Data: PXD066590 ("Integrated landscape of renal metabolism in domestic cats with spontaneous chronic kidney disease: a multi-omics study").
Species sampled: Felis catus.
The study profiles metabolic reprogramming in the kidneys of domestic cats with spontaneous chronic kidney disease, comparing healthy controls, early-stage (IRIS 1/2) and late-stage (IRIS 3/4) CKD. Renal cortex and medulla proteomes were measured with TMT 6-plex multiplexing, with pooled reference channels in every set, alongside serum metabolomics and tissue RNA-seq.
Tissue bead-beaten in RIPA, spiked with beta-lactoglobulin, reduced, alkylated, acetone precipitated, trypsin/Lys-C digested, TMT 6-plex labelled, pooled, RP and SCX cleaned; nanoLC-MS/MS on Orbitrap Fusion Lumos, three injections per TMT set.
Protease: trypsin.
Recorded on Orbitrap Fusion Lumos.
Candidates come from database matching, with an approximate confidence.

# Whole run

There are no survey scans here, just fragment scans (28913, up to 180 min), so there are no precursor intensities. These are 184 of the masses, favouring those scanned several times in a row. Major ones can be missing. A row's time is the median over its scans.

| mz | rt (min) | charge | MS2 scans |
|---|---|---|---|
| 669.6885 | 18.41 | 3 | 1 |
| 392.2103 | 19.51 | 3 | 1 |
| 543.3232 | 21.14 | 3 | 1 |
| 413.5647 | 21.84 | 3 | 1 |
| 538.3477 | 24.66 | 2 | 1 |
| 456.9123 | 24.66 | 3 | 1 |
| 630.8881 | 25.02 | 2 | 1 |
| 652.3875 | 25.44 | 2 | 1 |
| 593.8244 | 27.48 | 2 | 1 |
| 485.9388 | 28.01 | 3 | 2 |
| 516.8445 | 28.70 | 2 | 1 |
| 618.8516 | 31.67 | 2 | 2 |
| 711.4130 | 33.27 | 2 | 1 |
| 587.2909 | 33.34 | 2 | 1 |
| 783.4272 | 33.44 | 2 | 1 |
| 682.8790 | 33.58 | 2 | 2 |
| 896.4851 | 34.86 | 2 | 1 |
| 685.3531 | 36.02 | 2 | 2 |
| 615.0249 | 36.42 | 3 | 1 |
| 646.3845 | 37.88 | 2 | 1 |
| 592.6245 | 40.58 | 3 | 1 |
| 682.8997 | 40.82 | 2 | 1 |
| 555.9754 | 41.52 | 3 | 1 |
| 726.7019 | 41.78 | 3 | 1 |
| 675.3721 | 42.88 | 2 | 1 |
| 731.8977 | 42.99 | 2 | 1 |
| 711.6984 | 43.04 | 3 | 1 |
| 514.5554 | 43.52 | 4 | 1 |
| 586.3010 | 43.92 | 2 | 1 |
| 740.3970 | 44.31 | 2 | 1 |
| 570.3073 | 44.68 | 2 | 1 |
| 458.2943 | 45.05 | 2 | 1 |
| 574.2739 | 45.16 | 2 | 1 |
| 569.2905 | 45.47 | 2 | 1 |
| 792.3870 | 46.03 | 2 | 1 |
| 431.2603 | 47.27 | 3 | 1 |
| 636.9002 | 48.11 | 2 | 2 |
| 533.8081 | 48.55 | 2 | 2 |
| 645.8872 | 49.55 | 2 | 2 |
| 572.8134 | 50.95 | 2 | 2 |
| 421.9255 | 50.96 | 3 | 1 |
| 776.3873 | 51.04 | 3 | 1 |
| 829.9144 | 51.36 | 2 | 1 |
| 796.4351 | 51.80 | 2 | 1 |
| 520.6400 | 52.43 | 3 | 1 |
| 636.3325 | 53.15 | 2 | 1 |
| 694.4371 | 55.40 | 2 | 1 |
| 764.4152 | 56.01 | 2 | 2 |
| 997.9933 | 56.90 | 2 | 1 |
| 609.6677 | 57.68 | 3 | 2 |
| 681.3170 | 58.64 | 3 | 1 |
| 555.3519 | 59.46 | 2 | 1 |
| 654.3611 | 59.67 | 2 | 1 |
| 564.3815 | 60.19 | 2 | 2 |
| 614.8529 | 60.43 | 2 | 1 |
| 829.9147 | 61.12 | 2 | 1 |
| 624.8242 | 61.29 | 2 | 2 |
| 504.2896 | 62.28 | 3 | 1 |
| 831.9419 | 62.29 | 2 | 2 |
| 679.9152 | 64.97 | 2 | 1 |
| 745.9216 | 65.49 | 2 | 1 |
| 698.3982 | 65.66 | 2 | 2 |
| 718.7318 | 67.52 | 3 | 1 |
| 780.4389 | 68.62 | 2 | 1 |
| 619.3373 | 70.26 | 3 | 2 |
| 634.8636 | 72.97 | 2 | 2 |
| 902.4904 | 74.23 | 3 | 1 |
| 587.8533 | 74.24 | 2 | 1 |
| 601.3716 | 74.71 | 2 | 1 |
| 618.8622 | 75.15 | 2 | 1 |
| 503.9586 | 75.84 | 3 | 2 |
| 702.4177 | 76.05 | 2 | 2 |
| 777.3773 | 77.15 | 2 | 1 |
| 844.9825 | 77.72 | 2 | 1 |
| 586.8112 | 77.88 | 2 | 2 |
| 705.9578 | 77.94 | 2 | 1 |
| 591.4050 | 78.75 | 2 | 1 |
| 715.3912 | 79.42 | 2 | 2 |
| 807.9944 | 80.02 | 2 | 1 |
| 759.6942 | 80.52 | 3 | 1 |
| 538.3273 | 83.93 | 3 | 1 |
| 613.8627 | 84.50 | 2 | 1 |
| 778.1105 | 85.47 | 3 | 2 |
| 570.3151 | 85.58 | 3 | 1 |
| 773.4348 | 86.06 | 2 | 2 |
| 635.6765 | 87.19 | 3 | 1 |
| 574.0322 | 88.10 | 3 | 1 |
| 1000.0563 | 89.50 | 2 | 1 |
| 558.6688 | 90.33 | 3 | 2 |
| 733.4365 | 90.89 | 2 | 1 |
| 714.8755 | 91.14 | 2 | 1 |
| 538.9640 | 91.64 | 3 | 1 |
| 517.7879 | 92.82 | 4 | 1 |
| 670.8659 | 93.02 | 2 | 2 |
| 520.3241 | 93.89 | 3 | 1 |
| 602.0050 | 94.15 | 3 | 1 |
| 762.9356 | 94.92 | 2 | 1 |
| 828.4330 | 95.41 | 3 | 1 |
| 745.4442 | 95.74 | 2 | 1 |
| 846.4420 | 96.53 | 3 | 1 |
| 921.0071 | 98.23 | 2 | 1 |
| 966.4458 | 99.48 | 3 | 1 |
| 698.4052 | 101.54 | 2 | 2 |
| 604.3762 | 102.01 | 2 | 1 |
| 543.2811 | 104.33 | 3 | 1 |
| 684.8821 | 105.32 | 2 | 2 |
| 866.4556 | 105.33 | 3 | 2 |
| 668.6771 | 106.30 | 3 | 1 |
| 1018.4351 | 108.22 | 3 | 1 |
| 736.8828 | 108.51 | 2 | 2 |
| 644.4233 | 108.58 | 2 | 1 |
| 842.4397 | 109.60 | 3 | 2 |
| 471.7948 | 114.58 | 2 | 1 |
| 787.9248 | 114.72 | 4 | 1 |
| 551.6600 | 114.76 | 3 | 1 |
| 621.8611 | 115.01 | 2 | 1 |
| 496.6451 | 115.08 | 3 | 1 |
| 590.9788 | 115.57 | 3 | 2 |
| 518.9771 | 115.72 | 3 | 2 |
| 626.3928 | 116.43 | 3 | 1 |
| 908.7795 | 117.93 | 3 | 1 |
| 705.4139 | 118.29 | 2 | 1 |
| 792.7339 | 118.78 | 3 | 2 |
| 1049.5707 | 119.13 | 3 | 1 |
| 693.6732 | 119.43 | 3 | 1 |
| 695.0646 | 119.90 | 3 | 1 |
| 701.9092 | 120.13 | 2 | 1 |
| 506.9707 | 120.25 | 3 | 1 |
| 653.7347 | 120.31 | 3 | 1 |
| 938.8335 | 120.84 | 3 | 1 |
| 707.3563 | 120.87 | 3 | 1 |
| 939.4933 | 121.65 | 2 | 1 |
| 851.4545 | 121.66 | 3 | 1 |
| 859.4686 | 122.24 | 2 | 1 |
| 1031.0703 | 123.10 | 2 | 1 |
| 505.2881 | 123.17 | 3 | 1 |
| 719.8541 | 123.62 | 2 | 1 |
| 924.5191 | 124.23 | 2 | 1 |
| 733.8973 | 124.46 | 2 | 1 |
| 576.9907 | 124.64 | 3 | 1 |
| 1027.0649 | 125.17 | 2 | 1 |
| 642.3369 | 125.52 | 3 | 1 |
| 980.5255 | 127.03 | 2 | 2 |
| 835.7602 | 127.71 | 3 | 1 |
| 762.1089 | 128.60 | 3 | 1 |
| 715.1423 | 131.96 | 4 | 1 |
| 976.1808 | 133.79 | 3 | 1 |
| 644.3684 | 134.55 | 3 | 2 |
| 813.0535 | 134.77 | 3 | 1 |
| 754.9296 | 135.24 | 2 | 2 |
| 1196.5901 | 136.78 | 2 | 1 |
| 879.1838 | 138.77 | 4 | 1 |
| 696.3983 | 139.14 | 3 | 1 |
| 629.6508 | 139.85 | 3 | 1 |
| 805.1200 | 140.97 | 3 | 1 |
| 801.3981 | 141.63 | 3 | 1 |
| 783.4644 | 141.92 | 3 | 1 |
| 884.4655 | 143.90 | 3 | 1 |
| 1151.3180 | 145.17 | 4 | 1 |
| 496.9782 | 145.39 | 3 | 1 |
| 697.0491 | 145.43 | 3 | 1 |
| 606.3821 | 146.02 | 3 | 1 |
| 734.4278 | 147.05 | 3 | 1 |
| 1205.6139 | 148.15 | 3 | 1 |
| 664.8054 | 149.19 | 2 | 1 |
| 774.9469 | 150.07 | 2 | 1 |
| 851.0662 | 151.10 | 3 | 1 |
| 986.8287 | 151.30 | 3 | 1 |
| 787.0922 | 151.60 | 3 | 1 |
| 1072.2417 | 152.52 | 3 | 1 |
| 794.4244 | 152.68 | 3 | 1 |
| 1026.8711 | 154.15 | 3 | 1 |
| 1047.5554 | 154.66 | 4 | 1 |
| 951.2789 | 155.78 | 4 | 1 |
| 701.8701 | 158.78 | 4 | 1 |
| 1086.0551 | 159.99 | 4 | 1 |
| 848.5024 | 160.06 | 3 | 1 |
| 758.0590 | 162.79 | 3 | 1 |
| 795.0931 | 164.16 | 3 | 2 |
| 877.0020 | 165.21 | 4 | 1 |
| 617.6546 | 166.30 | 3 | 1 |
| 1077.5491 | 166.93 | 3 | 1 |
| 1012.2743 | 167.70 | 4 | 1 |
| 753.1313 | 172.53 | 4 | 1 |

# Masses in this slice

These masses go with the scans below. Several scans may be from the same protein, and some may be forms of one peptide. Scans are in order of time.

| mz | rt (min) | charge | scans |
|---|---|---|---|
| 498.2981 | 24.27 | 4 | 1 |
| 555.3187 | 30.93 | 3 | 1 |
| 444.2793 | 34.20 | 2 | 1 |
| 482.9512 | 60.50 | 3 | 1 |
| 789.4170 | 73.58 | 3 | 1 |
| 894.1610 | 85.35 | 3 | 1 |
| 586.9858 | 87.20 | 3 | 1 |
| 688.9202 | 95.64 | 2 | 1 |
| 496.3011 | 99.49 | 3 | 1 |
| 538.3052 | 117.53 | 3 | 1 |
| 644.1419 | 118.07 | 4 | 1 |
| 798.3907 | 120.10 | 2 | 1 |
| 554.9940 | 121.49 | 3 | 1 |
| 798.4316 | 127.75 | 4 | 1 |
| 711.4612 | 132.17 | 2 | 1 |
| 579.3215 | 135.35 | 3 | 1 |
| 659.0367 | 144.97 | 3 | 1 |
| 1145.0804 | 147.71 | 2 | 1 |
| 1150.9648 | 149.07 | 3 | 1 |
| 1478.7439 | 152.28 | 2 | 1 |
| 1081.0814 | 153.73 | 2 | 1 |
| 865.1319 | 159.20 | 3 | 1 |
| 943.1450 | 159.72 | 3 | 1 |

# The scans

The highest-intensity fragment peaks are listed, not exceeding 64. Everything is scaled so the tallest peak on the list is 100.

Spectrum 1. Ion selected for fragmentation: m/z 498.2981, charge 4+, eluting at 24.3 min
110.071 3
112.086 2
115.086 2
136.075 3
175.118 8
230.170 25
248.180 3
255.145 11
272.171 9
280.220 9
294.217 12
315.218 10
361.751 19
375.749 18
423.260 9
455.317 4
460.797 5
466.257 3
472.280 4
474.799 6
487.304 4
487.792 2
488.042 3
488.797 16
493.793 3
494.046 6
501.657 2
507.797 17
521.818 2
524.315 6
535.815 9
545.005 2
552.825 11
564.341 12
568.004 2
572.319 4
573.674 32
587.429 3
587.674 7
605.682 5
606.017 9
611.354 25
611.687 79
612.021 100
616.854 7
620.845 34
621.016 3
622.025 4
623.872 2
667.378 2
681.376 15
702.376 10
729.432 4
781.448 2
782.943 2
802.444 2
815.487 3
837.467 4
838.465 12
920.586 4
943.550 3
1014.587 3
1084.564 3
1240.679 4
Best hit: (+229.16)-K(+229.16)YPEAGAGEK(+229.16)PR (0.99)
Protein: Aminopeptidase (ENPEP, A0ABI7YXB6)
Explained peaks:
ion	m/z
imm. R-NH3	112.086
imm. Y	136.075
y1	175.118
cleaved tag	230.170
y2-NH3	255.145
y2	272.171
b1++	294.217
y3++	315.218
b2++	375.749
y7++	472.280
b4++	488.797
parent-H2O++++	493.793
parent-H2O++++ iso1	494.046
y8++	507.797
b5++	524.315
b6++	552.825
y9++	572.319
b10+++	573.674
b1	587.429
b11+++	606.017
b8++	616.854
y10++	620.845
b9++	681.376
y11++	702.376
y5	815.487
y7	943.550
y8	1014.587
y10	1240.679

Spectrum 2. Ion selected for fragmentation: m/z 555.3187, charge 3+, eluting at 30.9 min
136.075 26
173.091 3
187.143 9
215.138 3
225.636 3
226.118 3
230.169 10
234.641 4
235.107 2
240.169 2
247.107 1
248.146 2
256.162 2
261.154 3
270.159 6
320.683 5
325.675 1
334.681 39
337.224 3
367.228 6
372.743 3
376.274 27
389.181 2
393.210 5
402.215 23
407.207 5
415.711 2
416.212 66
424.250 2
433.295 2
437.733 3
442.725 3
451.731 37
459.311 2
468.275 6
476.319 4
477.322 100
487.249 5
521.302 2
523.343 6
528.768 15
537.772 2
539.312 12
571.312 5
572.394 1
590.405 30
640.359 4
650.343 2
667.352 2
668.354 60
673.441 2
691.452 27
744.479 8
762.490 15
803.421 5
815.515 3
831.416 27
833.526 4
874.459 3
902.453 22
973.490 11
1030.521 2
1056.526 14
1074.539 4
Best hit: (+229.16)-HTAEYAATITK(+229.16) (0.99)
Protein: Aminopeptidase (ENPEP, A0ABI7YXB6)
Explained peaks:
ion	m/z
imm. Y	136.075
int. TA	173.091
int. TI-CO	187.143
int. TI	215.138
b2-H2O++	225.636
cleaved tag	230.169
b2++	234.641
int. YA	235.107
b3-H2O++	261.154
b3++	270.159
b4-H2O++	325.675
b4++	334.681
y4-H2O++	337.224
b1	367.228
y5-H2O++	372.743
y1	376.274
b5-H2O++	407.207
b5++	416.212
b6-H2O++	442.725
b6++	451.731
y2-H2O	459.311
b2	468.275
y2	477.322
b7++	487.249
b3-H2O	521.302
b8-H2O++	528.768
b8++	537.772
b3	539.312
y3-H2O	572.394
y3	590.405
y10-H2O++	640.359
b4-H2O	650.343
b4	668.354
y4-H2O	673.441
y4	691.452
y5-H2O	744.479
y5	762.490
a5	803.421
y6-H2O	815.515
b5	831.416
y6	833.526
a6	874.459
b6	902.453
b7	973.490
b8-H2O	1056.526
b8	1074.539

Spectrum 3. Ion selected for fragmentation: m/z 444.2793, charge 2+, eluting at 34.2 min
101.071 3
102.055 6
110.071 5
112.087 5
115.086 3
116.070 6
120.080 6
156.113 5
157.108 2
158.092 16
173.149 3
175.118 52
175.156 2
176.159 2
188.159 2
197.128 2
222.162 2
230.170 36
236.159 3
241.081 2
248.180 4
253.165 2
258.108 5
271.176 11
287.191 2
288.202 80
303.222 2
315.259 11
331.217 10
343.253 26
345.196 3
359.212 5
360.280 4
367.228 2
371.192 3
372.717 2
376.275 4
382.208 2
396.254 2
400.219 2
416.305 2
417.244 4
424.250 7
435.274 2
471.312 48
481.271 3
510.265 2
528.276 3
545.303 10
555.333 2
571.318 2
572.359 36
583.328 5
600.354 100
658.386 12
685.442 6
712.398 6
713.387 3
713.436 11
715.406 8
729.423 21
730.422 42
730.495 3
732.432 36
Best hit: no confident match

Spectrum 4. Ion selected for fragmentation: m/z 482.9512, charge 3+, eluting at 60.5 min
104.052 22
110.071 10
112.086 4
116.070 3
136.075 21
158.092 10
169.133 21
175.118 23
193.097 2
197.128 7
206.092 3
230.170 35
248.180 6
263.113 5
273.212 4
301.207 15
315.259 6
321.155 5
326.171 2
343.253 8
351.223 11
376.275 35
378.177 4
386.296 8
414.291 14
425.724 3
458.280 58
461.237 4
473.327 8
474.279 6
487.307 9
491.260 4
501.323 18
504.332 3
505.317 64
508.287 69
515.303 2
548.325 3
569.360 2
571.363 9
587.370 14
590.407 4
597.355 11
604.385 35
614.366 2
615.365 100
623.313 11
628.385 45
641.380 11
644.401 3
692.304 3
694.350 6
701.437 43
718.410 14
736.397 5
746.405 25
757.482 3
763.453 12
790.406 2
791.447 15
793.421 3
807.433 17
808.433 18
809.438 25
Best hit: (+229.16)-AISNMPVEK(+229.16) (0.99)
Protein: Aminopeptidase (ENPEP, A0ABI7YXB6)
Explained peaks:
ion	m/z
imm. M	104.052
int. PV-CO	169.133
int. PV	197.128
cleaved tag	230.170
a1	273.212
b1	301.207
int. PVE	326.171
y4++	351.223
y1	376.275
a2	386.296
b2	414.291
a3	473.327
y2-H2O	487.307
b3	501.323
y2	505.317
a4	587.370
b4-H2O	597.355
y3	604.385
b4	615.365
y4	701.437
a5	718.410
b5	746.405

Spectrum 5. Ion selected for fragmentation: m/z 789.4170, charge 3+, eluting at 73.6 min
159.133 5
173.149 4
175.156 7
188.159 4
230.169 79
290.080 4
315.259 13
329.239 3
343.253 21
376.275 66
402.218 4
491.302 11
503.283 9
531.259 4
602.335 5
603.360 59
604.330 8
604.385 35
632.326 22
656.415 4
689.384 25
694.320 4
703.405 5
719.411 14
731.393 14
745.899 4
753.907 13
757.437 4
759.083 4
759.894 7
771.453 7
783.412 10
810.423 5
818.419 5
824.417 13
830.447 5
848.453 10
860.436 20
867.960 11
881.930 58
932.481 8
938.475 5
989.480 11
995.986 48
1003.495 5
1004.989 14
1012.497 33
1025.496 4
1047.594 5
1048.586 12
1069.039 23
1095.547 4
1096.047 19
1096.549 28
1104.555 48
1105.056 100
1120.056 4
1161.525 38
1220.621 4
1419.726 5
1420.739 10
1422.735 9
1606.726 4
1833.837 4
Best hit: (+229.16)-LC(+57.02)EVEEGDK(+229.16)EDIDK(+229.16) (0.99)
Protein: Aldehyde dehydrogenase domain-containing protein (ALDH1A1, A0ABI7Y9T4)
Explained peaks:
ion	m/z
cleaved tag	230.169
int. C(+57.02)E	290.080
a1	315.259
b1	343.253
y1	376.275
y2	491.302
b2	503.283
int. DK(+229.16)E	602.335
y6++	603.360
a3	604.330
y3	604.385
b3	632.326
y8++	689.384
y4	719.411
b4	731.393
y9++	753.907
b9++	759.894
parent-H2O+++	783.412
y10++	818.419
b10++	824.417
y5-H2O	830.447
y5	848.453
b5	860.436
y11++	867.960
b11++	881.930
y12++	932.481
b12++	938.475
b6	989.480
b13++	995.986
y13-H2O++	1003.495
y13++	1012.497
b8	1161.525

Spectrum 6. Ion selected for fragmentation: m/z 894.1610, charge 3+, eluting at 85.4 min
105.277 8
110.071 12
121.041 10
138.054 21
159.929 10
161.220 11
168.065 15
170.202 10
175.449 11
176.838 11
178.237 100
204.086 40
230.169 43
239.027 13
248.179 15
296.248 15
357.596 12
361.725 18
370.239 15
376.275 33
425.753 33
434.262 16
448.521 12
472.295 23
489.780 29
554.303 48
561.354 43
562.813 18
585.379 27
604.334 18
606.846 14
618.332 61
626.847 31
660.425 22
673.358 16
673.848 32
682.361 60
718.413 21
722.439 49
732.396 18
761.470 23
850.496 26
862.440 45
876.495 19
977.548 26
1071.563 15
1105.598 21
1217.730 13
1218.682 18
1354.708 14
Best hit: (+229.16)-LELHQQEQQVLQTDTVNAK(+229.16) (0.99)
Protein: Transmembrane and coiled-coil domain family 3 (TMCC3, A0ABI7ZSM0)
Explained peaks:
ion	m/z
imm. H	110.071
cleaved tag	230.169
b4++	361.725
y1	376.275
b5++	425.753
b2	472.295
b6++	489.780
b7++	554.303
y3	561.354
b3	585.379
b8++	618.332
y4	660.425
b9-H2O++	673.358
b9-NH3++	673.848
b9++	682.361
b4	722.439
y5	761.470
b5	850.496
y6	876.495
y7	977.548
y8	1105.598
y9	1218.682

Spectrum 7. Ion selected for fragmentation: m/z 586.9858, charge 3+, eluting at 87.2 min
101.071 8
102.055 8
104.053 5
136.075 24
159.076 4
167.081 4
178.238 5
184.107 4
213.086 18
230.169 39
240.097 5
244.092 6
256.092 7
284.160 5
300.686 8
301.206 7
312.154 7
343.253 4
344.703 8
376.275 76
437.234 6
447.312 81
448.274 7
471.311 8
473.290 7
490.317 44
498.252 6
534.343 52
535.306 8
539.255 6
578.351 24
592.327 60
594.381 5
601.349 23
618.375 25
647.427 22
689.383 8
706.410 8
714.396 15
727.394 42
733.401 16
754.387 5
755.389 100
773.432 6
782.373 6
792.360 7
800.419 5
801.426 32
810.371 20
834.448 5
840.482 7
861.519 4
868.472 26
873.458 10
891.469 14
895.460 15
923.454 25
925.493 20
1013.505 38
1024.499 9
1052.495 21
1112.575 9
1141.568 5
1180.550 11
Best hit: (+229.16)-AFSGYLGTDQNK(+229.16) (0.99)
Protein: S-formylglutathione hydrolase (ESD, A0ABI7ZFB1)
Explained peaks:
ion	m/z
imm. Q	101.071
imm. Y	136.075
int. GT	159.076
cleaved tag	230.169
int. DQ	244.092
b1	301.206
y1	376.275
y6-H2O++	437.234
b2	448.274
y2-NH3	473.290
y2	490.317
b3	535.306
b4	592.327
y3-NH3	601.349
y3	618.375
a5	727.394
y4	733.401
b5	755.389
y5	834.448
a6	840.482
b6	868.472
y6-H2O	873.458
y6	891.469
b7	925.493
b9	1141.568

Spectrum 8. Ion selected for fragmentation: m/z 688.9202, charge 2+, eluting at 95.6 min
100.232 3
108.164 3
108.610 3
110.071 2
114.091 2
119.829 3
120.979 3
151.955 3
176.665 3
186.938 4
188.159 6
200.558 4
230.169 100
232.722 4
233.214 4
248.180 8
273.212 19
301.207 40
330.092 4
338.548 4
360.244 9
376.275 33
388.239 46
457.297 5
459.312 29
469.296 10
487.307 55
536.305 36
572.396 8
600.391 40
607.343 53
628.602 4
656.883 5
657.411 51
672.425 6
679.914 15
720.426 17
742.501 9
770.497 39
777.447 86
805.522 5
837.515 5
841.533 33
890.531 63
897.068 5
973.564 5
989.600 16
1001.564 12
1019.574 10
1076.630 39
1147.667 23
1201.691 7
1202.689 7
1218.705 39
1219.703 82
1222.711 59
Best hit: (+229.16)-ASVLGLAC(+57.02)K(+229.16) (0.99)
Protein: Aminopeptidase (ENPEP, A0ABI7YXB6)
Explained peaks:
ion	m/z
cleaved tag	230.169
a1	273.212
b1	301.207
a2	360.244
y1	376.275
b2	388.239
a3	459.312
b3-H2O	469.296
b3	487.307
y2	536.305
a4	572.396
b4	600.391
y3	607.343
b5	657.411
parent-H2O++	679.914
y4	720.426
a6	742.501
b6	770.497
y5	777.447
b7	841.533
y6	890.531
a8	973.564
y7	989.600
b8	1001.564
y8	1076.630

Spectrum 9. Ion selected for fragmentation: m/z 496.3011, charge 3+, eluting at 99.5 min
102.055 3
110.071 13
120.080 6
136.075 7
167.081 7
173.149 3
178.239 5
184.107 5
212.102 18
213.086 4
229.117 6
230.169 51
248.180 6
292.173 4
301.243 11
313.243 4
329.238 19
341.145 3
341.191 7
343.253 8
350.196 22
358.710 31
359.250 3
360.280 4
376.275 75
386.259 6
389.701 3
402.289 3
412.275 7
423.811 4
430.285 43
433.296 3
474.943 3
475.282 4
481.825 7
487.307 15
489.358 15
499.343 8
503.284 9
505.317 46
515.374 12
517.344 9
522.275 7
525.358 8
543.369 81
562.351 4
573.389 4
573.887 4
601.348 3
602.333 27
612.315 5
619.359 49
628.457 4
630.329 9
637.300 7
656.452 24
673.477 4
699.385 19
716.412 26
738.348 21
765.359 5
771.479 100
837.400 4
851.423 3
Best hit: (+229.16)-VTLLDPNEK(+229.16) (0.99)
Protein: NADH-cytochrome b5 reductase (CYB5R1, A0ABI7XJ57)
Explained peaks:
ion	m/z
imm. E	102.055
int. PN-CO	184.107
int. PN	212.102
int. DP	213.086
int. LD	229.117
cleaved tag	230.169
a1	301.243
b1	329.238
int. PNE	341.145
y4-NH3++	350.196
y4++	358.710
y1-NH3	359.250
y1	376.275
a2	402.289
b2-H2O	412.275
b2	430.285
y2-H2O	487.307
y2	505.317
a3	515.374
b3-H2O	525.358
b3	543.369
y3-H2O	601.348
y3-NH3	602.333
y3	619.359
a4	628.457
b4	656.452
y4-NH3	699.385
y4	716.412
b5	771.479

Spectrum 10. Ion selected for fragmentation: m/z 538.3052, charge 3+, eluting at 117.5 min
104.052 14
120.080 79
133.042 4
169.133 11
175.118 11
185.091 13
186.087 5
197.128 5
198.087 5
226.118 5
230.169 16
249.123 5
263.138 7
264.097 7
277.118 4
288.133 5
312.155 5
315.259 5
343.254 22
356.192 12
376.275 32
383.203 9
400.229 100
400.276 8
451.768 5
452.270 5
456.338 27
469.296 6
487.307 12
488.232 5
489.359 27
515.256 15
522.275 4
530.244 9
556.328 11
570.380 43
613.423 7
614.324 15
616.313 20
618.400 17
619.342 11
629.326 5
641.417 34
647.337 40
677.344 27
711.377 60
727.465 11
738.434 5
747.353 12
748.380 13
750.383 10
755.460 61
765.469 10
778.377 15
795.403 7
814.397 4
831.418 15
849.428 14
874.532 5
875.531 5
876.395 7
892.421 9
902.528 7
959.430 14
Best hit: (+229.16)-LINANFPVDPQR (0.99)
Protein: S-formylglutathione hydrolase (ESD, A0ABI7ZFB1)
Explained peaks:
ion	m/z
imm. F	120.080
int. PV-CO	169.133
y1	175.118
int. NA	186.087
int. PV	197.128
int. PQ	226.118
cleaved tag	230.169
y4-H2O++	249.123
int. PVD	312.155
a1	315.259
b1	343.254
y6++	356.192
y3-NH3	383.203
y3	400.229
b2	456.338
y4	515.256
b3	570.380
a4	613.423
y5	614.324
b4	641.417
y6	711.377
a5	727.465
b5-NH3	738.434
b5	755.460
a6	874.532
a6 iso1	875.531
b6	902.528

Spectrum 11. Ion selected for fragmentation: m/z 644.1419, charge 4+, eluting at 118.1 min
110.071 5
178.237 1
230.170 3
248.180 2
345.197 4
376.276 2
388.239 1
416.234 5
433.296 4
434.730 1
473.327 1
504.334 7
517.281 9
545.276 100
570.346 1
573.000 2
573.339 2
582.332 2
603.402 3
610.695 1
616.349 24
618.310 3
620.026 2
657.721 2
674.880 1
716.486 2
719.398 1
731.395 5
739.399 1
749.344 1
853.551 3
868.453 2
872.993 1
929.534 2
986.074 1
Best hit: (+229.16)-QMELHPDK(+229.16)PPILLVAGK(+229.16) (0.99)
Protein: Unconventional myosin-VI (MYO6, A0ABI7XDY8)
Explained peaks:
ion	m/z
imm. H	110.071
cleaved tag	230.170
y1	376.276
y2	433.296
b5++	434.730
y3	504.334
int. PDK(+229.16)	570.346
b11+++	582.332
y4	603.402
b3	618.310
b12+++	620.026
b13+++	657.721
y5	716.486
b8++	719.398
b4	731.395
y12++	853.551
b5	868.453
b11++	872.993
b12++	929.534
b13++	986.074

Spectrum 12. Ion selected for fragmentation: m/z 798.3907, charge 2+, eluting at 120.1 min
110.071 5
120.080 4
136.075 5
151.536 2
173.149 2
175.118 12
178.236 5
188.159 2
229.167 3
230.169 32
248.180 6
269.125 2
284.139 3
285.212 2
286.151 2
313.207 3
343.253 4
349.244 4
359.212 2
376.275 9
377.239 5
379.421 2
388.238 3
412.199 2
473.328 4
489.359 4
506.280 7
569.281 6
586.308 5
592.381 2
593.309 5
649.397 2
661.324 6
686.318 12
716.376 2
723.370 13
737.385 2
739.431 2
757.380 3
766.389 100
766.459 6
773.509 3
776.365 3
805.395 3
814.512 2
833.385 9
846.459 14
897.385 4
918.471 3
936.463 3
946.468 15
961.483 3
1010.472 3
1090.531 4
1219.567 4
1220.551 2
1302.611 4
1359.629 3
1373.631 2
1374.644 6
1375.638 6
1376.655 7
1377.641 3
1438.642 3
Best hit: (+229.16)-M(+15.99)EEDFLPWQR (0.90)
Protein: Aminopeptidase (ENPEP, A0ABI7YXB6)
Explained peaks:
ion	m/z
imm. F	120.080
y1	175.118
cleaved tag	230.169
y2-NH3	286.151
y4-NH3	569.281
y4	586.308
b4-CH4SO	686.318
parent-CH4SO++	766.389
b5-CH4SO	833.385
y6	846.459
b5	897.385
b6-CH4SO	946.468
y7	961.483
b6	1010.472
y8	1090.531
y9	1219.567

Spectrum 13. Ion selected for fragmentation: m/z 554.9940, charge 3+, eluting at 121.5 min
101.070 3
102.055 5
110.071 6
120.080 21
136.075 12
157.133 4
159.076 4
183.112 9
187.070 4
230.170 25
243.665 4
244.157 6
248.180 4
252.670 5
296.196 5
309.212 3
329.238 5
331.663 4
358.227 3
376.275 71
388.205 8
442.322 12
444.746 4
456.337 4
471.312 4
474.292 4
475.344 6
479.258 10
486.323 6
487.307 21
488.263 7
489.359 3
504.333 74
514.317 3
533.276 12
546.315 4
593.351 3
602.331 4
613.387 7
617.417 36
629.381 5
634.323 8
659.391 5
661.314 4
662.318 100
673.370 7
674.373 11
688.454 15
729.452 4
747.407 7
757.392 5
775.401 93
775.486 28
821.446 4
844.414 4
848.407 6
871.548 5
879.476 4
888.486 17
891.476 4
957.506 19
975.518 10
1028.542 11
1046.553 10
Best hit: (+229.16)-SSEELLSALQK(+229.16) (0.99)
Protein: Unconventional myosin-VI (MYO6, A0ABI7XDY8)
Explained peaks:
ion	m/z
imm. Q	101.070
imm. E	102.055
int. SA	159.076
cleaved tag	230.170
y2-NH3++	244.157
y2++	252.670
y3++	309.212
y1	376.275
y2-H2O	486.323
y2-NH3	487.307
y2	504.333
b3	533.276
y3	617.417
a4	634.323
b4	662.318
y4	688.454
a5	747.407
b5-H2O	757.392
b5	775.401
y5	775.486
y6-NH3	871.548
b6	888.486
b7-H2O	957.506
b7	975.518
b8-H2O	1028.542
b8	1046.553

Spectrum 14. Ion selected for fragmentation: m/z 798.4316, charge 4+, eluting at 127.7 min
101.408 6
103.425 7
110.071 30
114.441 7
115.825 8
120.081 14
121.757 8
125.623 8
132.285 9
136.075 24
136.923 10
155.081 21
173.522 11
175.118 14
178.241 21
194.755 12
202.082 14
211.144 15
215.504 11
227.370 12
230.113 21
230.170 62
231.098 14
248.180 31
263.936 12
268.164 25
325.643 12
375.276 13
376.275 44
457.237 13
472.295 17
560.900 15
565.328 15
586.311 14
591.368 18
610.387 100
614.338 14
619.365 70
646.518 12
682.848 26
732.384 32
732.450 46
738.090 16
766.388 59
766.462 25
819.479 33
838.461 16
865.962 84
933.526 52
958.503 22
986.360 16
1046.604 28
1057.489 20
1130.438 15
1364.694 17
Best hit: (+229.16)-EIFISNITQANPGIVTC(+57.02)LENHPHK(+229.16) (0.99)
Protein: Ubiquitin-activating enzyme E1 C-terminal domain-containing protein (UBA6, A0ABI7XLC8)
Explained peaks:
ion	m/z
imm. H	110.071
imm. F	120.081
int. PG	155.081
int. SN	202.082
int. TQ	230.113
cleaved tag	230.170
int. PGI	268.164
y1	376.275
int. NITQ	457.237
b2	472.295
a3	591.368
y3	610.387
b3	619.365
y9++	682.848
y10++	732.384
b4	732.450
b5	819.479
y13++	865.962
b6	933.526
y15++	958.503
b7	1046.604
y9	1364.694

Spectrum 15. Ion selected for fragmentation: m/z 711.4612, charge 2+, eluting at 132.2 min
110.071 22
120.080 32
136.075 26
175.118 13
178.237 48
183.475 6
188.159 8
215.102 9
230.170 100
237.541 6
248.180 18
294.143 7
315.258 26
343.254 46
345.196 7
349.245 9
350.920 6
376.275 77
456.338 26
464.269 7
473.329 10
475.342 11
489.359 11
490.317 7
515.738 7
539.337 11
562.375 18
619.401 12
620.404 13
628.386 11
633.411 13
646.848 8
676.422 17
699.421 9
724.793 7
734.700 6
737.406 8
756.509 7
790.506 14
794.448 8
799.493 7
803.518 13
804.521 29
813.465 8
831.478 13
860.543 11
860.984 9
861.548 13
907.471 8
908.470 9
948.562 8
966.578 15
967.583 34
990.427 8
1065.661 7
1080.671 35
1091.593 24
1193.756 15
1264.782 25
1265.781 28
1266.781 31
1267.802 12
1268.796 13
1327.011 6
Best hit: (+229.16)-LLYGLASVK(+229.16) (0.99)
Protein: Aminopeptidase (ENPEP, A0ABI7YXB6)
Explained peaks:
ion	m/z
imm. Y	136.075
cleaved tag	230.170
a1	315.258
b1	343.254
y1	376.275
b2	456.338
y2	475.342
y3	562.375
b3	619.401
y4	633.411
b4	676.422
y6	803.518
b6	860.543
y7-H2O	948.562
y7	966.578

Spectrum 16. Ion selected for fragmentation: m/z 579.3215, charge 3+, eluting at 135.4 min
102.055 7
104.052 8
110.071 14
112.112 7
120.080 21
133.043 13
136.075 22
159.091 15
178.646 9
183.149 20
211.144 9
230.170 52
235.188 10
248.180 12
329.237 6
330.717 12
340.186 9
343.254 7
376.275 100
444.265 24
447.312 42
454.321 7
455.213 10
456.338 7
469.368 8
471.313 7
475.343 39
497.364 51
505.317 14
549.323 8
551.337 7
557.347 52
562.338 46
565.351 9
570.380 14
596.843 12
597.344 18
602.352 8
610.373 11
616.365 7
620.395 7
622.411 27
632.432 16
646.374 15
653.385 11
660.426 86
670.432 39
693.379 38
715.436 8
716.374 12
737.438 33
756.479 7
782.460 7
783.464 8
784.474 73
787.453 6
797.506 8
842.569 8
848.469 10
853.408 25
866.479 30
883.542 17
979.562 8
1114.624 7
Best hit: (+229.16)-VDLLNVC(+57.02)MDAK(+229.16) (0.99)
Protein: Folate receptor-like domain-containing protein (FOLR1, A0ABI8A8H4)
Explained peaks:
ion	m/z
imm. M	104.052
imm. C(cam)	133.043
cleaved tag	230.170
b1	329.237
y1	376.275
b2	444.265
y2	447.312
b3	557.347
y3	562.338
b4	670.432
y4	693.379
a5	756.479
b5	784.474
y5	853.408
b6	883.542

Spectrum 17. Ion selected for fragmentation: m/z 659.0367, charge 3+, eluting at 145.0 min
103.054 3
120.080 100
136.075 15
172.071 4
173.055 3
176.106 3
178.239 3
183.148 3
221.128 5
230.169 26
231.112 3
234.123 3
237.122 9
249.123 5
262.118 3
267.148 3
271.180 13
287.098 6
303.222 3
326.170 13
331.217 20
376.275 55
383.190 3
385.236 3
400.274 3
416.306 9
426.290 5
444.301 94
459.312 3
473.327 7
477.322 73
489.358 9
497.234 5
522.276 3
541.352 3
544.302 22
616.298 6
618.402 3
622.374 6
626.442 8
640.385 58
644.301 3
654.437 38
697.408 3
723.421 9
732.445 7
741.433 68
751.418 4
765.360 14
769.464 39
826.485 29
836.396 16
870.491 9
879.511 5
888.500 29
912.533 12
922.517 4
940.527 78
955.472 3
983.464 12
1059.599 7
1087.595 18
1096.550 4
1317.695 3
Best hit: (+229.16)-TIPIDGNFFTYTK(+229.16) (0.99)
Protein: Aldehyde dehydrogenase domain-containing protein (ALDH1A1, A0ABI7Y9T4)
Explained peaks:
ion	m/z
imm. F	120.080
imm. Y	136.075
int. GN	172.071
int. DG	173.055
int. FT-CO	221.128
cleaved tag	230.169
int. FT-H2O	231.112
int. NF-CO	234.123
int. FT	249.123
int. NF	262.118
int. DGN	287.098
a1	303.222
int. PID	326.170
b1	331.217
y1	376.275
int. PIDG	383.190
a2	416.306
b2-H2O	426.290
b2	444.301
y2-H2O	459.312
y2	477.322
int. PIDGN	497.234
b3	541.352
y3-H2O	622.374
a4	626.442
y3	640.385
int. PIDGNF	644.301
b4	654.437
y4-H2O	723.421
y4	741.433
b5	769.464
b6	826.485
y5-H2O	870.491
y5	888.500
a7	912.533
b7-H2O	922.517
b7	940.527
a8	1059.599
b8	1087.595
b10-H2O	1317.695

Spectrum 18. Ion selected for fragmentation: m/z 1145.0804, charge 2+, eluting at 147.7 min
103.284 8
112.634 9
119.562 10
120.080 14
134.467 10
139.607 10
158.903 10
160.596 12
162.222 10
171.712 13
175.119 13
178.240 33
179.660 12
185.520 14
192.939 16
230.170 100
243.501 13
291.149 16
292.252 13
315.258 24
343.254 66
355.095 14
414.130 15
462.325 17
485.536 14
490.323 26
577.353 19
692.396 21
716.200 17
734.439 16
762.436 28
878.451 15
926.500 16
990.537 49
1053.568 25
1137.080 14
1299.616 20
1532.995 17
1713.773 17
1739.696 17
Best hit: (+229.16)-LFSNAYQMDLGGC(+57.02)ITTLR (0.90)
Protein: Aldehyde dehydrogenase domain-containing protein (ALDH1A1, A0ABI7Y9T4)
Explained peaks:
ion	m/z
imm. F	120.080
y1	175.119
cleaved tag	230.170
a1	315.258
b1	343.254
a2	462.325
b2	490.323
b3	577.353
a5	734.439
b5	762.436
y9	990.537
b7	1053.568
b9	1299.616

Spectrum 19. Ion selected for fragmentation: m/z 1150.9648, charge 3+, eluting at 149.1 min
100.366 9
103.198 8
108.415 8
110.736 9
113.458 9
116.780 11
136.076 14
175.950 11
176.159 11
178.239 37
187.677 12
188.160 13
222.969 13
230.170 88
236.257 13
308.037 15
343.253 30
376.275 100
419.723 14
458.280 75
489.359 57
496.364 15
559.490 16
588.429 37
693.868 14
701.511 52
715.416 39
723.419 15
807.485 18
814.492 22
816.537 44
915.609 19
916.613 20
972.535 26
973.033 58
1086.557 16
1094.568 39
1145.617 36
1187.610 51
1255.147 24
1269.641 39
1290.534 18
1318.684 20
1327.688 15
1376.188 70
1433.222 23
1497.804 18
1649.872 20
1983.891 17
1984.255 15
Best hit: (+229.16)-IDGSLVIRPYTPVTSDEDQGYVDLVIK(+229.16) (0.90)
Protein: NADH-cytochrome b5 reductase (CYB5R1, A0ABI7XJ57)
Explained peaks:
ion	m/z
imm. Y	136.076
cleaved tag	230.170
b1	343.253
y1	376.275
b2	458.280
y2	489.359
y3	588.429
y4	701.511
b5	715.416
b6	814.492
y5	816.537
y6	915.609
y6 iso1	916.613
b16++	972.535
b16++ iso1	973.033
b18++	1094.568

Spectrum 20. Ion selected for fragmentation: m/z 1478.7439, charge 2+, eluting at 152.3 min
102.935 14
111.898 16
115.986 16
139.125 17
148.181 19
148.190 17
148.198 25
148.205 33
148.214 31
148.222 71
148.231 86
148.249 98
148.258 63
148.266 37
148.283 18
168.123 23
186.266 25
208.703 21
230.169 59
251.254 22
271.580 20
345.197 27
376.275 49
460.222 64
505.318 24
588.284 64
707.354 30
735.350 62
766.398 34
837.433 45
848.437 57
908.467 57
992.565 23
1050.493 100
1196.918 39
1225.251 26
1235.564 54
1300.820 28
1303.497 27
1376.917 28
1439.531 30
Best hit: (+229.16)-DDQFLSDGQLLPDNFIAAC(+57.02)TEK(+229.16) with an M+1 precursor (0.99)
Protein: S-formylglutathione hydrolase (ESD, A0ABI7ZFB1)
Explained peaks:
ion	m/z
cleaved tag	230.169
b1	345.197
y1	376.275
b2	460.222
y2	505.318
b3	588.284
a4	707.354
b4	735.350
y4	766.398
y5	837.433
b5	848.437
y6	908.467
b7	1050.493
b9	1235.564

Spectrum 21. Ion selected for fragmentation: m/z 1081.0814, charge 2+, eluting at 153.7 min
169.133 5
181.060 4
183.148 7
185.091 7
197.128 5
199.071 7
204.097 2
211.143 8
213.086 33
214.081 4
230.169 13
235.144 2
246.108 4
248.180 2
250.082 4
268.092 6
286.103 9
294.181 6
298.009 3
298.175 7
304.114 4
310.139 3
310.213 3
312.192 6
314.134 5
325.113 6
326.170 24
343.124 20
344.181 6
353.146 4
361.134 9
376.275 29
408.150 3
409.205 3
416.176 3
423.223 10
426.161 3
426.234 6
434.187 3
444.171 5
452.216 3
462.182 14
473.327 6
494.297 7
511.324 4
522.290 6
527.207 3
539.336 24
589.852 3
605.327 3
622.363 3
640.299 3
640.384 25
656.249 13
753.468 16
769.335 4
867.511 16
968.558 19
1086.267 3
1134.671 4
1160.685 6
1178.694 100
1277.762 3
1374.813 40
Best hit: (+42.01)-SSSGTPDLPVPLTNLTYK(+229.16) (0.99)
Protein: Aldehyde dehydrogenase domain-containing protein (ALDH1A1, A0ABI7Y9T4)
Explained peaks:
ion	m/z
int. PV-CO	169.133
int. LP-CO	183.148
int. PD-CO	185.091
int. PV	197.128
b2-H2O	199.071
int. LP	211.143
int. PD	213.086
cleaved tag	230.169
int. SGT	246.108
b3-H2O	286.103
int. PVP	294.181
b3	304.114
int. LPV	310.213
int. PLT	312.192
int. TPD	314.134
int. PDL	326.170
b4-H2O	343.124
b4	361.134
y1	376.275
int. PDLP	423.223
int. PLTN	426.234
a5	434.187
b5-H2O	444.171
b5	462.182
int. PDLPV	522.290
y2	539.336
y3	640.384
b7-H2O	656.249
y4	753.468
b8-H2O	769.335
y5	867.511
y6	968.558
y8-H2O	1160.685
y8	1178.694
y9	1277.762
y10	1374.813

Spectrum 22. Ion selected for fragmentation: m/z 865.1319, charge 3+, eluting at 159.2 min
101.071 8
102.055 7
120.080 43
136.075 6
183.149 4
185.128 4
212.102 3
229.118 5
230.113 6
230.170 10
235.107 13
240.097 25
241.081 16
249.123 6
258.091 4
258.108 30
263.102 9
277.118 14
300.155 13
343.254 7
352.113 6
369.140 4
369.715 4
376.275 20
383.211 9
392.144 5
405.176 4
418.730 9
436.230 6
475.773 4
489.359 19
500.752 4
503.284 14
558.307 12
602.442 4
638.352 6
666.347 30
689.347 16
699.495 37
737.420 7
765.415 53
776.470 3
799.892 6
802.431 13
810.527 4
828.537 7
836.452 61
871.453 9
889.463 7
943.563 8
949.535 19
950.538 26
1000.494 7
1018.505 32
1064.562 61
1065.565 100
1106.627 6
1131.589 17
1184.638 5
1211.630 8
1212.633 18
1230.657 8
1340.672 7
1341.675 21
Best hit: (+229.16)-NVDMLSELVQEYDEPILK(+229.16) (0.99)
Protein: Nucleosome assembly protein 1 like 4 (NAP1L4, A0ABI7W9H2)
Explained peaks:
ion	m/z
imm. Q	101.071
imm. E	102.055
imm. Y	136.075
cleaved tag	230.170
y1	376.275
y2	489.359
b3	558.307
y3	602.442
b4	689.347
y4	699.495
b5	802.431
y5-H2O	810.527
y5	828.537
b6-H2O	871.453
b6	889.463
y6	943.563
b7-H2O	1000.494
b7	1018.505
y7	1106.627
b8	1131.589
b9	1230.657

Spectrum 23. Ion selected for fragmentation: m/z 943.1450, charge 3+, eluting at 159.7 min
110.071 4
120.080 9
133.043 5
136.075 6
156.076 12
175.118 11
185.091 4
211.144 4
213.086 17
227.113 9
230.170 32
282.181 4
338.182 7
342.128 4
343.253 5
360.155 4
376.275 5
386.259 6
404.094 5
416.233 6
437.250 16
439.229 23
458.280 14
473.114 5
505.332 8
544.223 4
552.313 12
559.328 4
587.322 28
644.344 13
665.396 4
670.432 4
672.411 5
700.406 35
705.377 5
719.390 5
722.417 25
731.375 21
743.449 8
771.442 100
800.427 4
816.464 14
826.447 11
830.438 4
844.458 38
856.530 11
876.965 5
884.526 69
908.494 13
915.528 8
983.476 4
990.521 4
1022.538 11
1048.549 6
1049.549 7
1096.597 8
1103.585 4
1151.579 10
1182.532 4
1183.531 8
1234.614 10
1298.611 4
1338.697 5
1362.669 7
Best hit: (+229.16)-LDEIAIPDFGTGAM(+15.99)ENWGLITYR (0.99)
Protein: Aminopeptidase (ENPEP, A0ABI7YXB6)
Explained peaks:
ion	m/z
imm. F	120.080
imm. Y	136.075
y1	175.118
int. PD-CO	185.091
int. IP	211.144
int. PD	213.086
cleaved tag	230.170
int. AIP	282.181
y2	338.182
b1	343.253
int. PDF	360.155
y3	439.229
b2	458.280
y4	552.313
a3	559.328
b3	587.322
y5	665.396
a4	672.411
b4	700.406
y6	722.417
a5	743.449
b5	771.442
a6	856.530
b6	884.526
y7	908.494
y8	1022.538
b8	1096.597
y9	1151.579
y10-CH4SO	1234.614
y10	1298.611
y12-CH4SO	1362.669

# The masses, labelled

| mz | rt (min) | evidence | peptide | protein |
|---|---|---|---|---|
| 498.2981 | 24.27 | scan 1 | (+229.16)-K(+229.16)YPEAGAGEK(+229.16)PR | ENPEP |
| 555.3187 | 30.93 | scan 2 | (+229.16)-HTAEYAATITK(+229.16) | ENPEP |
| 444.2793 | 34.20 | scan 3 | unassigned | - |
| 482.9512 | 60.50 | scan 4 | (+229.16)-AISNMPVEK(+229.16) | ENPEP |
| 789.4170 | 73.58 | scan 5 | (+229.16)-LC(+57.02)EVEEGDK(+229.16)EDIDK(+229.16) | ALDH1A1 |
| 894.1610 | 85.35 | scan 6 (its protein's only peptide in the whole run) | (+229.16)-LELHQQEQQVLQTDTVNAK(+229.16) | TMCC3 (rests on one peptide) |
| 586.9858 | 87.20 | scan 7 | (+229.16)-AFSGYLGTDQNK(+229.16) | ESD |
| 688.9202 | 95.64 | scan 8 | (+229.16)-ASVLGLAC(+57.02)K(+229.16) | ENPEP |
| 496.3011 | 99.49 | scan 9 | (+229.16)-VTLLDPNEK(+229.16) | CYB5R1 |
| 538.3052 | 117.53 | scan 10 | (+229.16)-LINANFPVDPQR | ESD |
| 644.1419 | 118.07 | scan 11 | (+229.16)-QMELHPDK(+229.16)PPILLVAGK(+229.16) | MYO6 |
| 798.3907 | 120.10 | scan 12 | (+229.16)-M(+15.99)EEDFLPWQR | ENPEP |
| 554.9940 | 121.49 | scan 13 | (+229.16)-SSEELLSALQK(+229.16) | MYO6 |
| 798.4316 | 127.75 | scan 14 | (+229.16)-EIFISNITQANPGIVTC(+57.02)LENHPHK(+229.16) | UBA6 |
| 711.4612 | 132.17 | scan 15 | (+229.16)-LLYGLASVK(+229.16) | ENPEP |
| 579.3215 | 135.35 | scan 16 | (+229.16)-VDLLNVC(+57.02)MDAK(+229.16) | FOLR1 |
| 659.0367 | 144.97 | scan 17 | (+229.16)-TIPIDGNFFTYTK(+229.16) | ALDH1A1 |
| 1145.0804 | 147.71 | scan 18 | (+229.16)-LFSNAYQMDLGGC(+57.02)ITTLR | ALDH1A1 |
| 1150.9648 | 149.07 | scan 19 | (+229.16)-IDGSLVIRPYTPVTSDEDQGYVDLVIK(+229.16) | CYB5R1 |
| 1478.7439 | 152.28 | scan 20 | (+229.16)-DDQFLSDGQLLPDNFIAAC(+57.02)TEK(+229.16) with an M+1 precursor | ESD |
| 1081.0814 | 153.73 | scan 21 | (+42.01)-SSSGTPDLPVPLTNLTYK(+229.16) | ALDH1A1 |
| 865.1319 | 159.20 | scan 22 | (+229.16)-NVDMLSELVQEYDEPILK(+229.16) | NAP1L4 |
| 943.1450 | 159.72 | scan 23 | (+229.16)-LDEIAIPDFGTGAM(+15.99)ENWGLITYR | ENPEP |

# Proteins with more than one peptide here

- Scans 1, 2, 4, 8, 12, 15 and 23: 7 peptides of Aminopeptidase (ENPEP, A0ABI7YXB6). These scans cover residues 250-258, 312-322, 341-363, 680-689, 741-749, 814-822 and 909-920 of its 952 residues.
- Scans 5, 17, 18 and 21: 4 peptides of Aldehyde dehydrogenase domain-containing protein (ALDH1A1, A0ABI7Y9T4). These scans cover residues 2-19, 49-62, 114-131 and 144-156 of its 501 residues.
- Scans 7, 10 and 20: 3 peptides of S-formylglutathione hydrolase (ESD, A0ABI7ZFB1). These scans cover residues 131-142, 187-198 and 225-246 of its 282 residues.
- Scans 9 and 19: 2 peptides of NADH-cytochrome b5 reductase (CYB5R1, A0ABI7XJ57). These scans cover residues 38-46 and 89-115 of its 305 residues.
- Scans 11 and 13: 2 peptides of Unconventional myosin-VI (MYO6, A0ABI7XDY8). These scans cover residues 905-915 and 1214-1230 of its 1294 residues.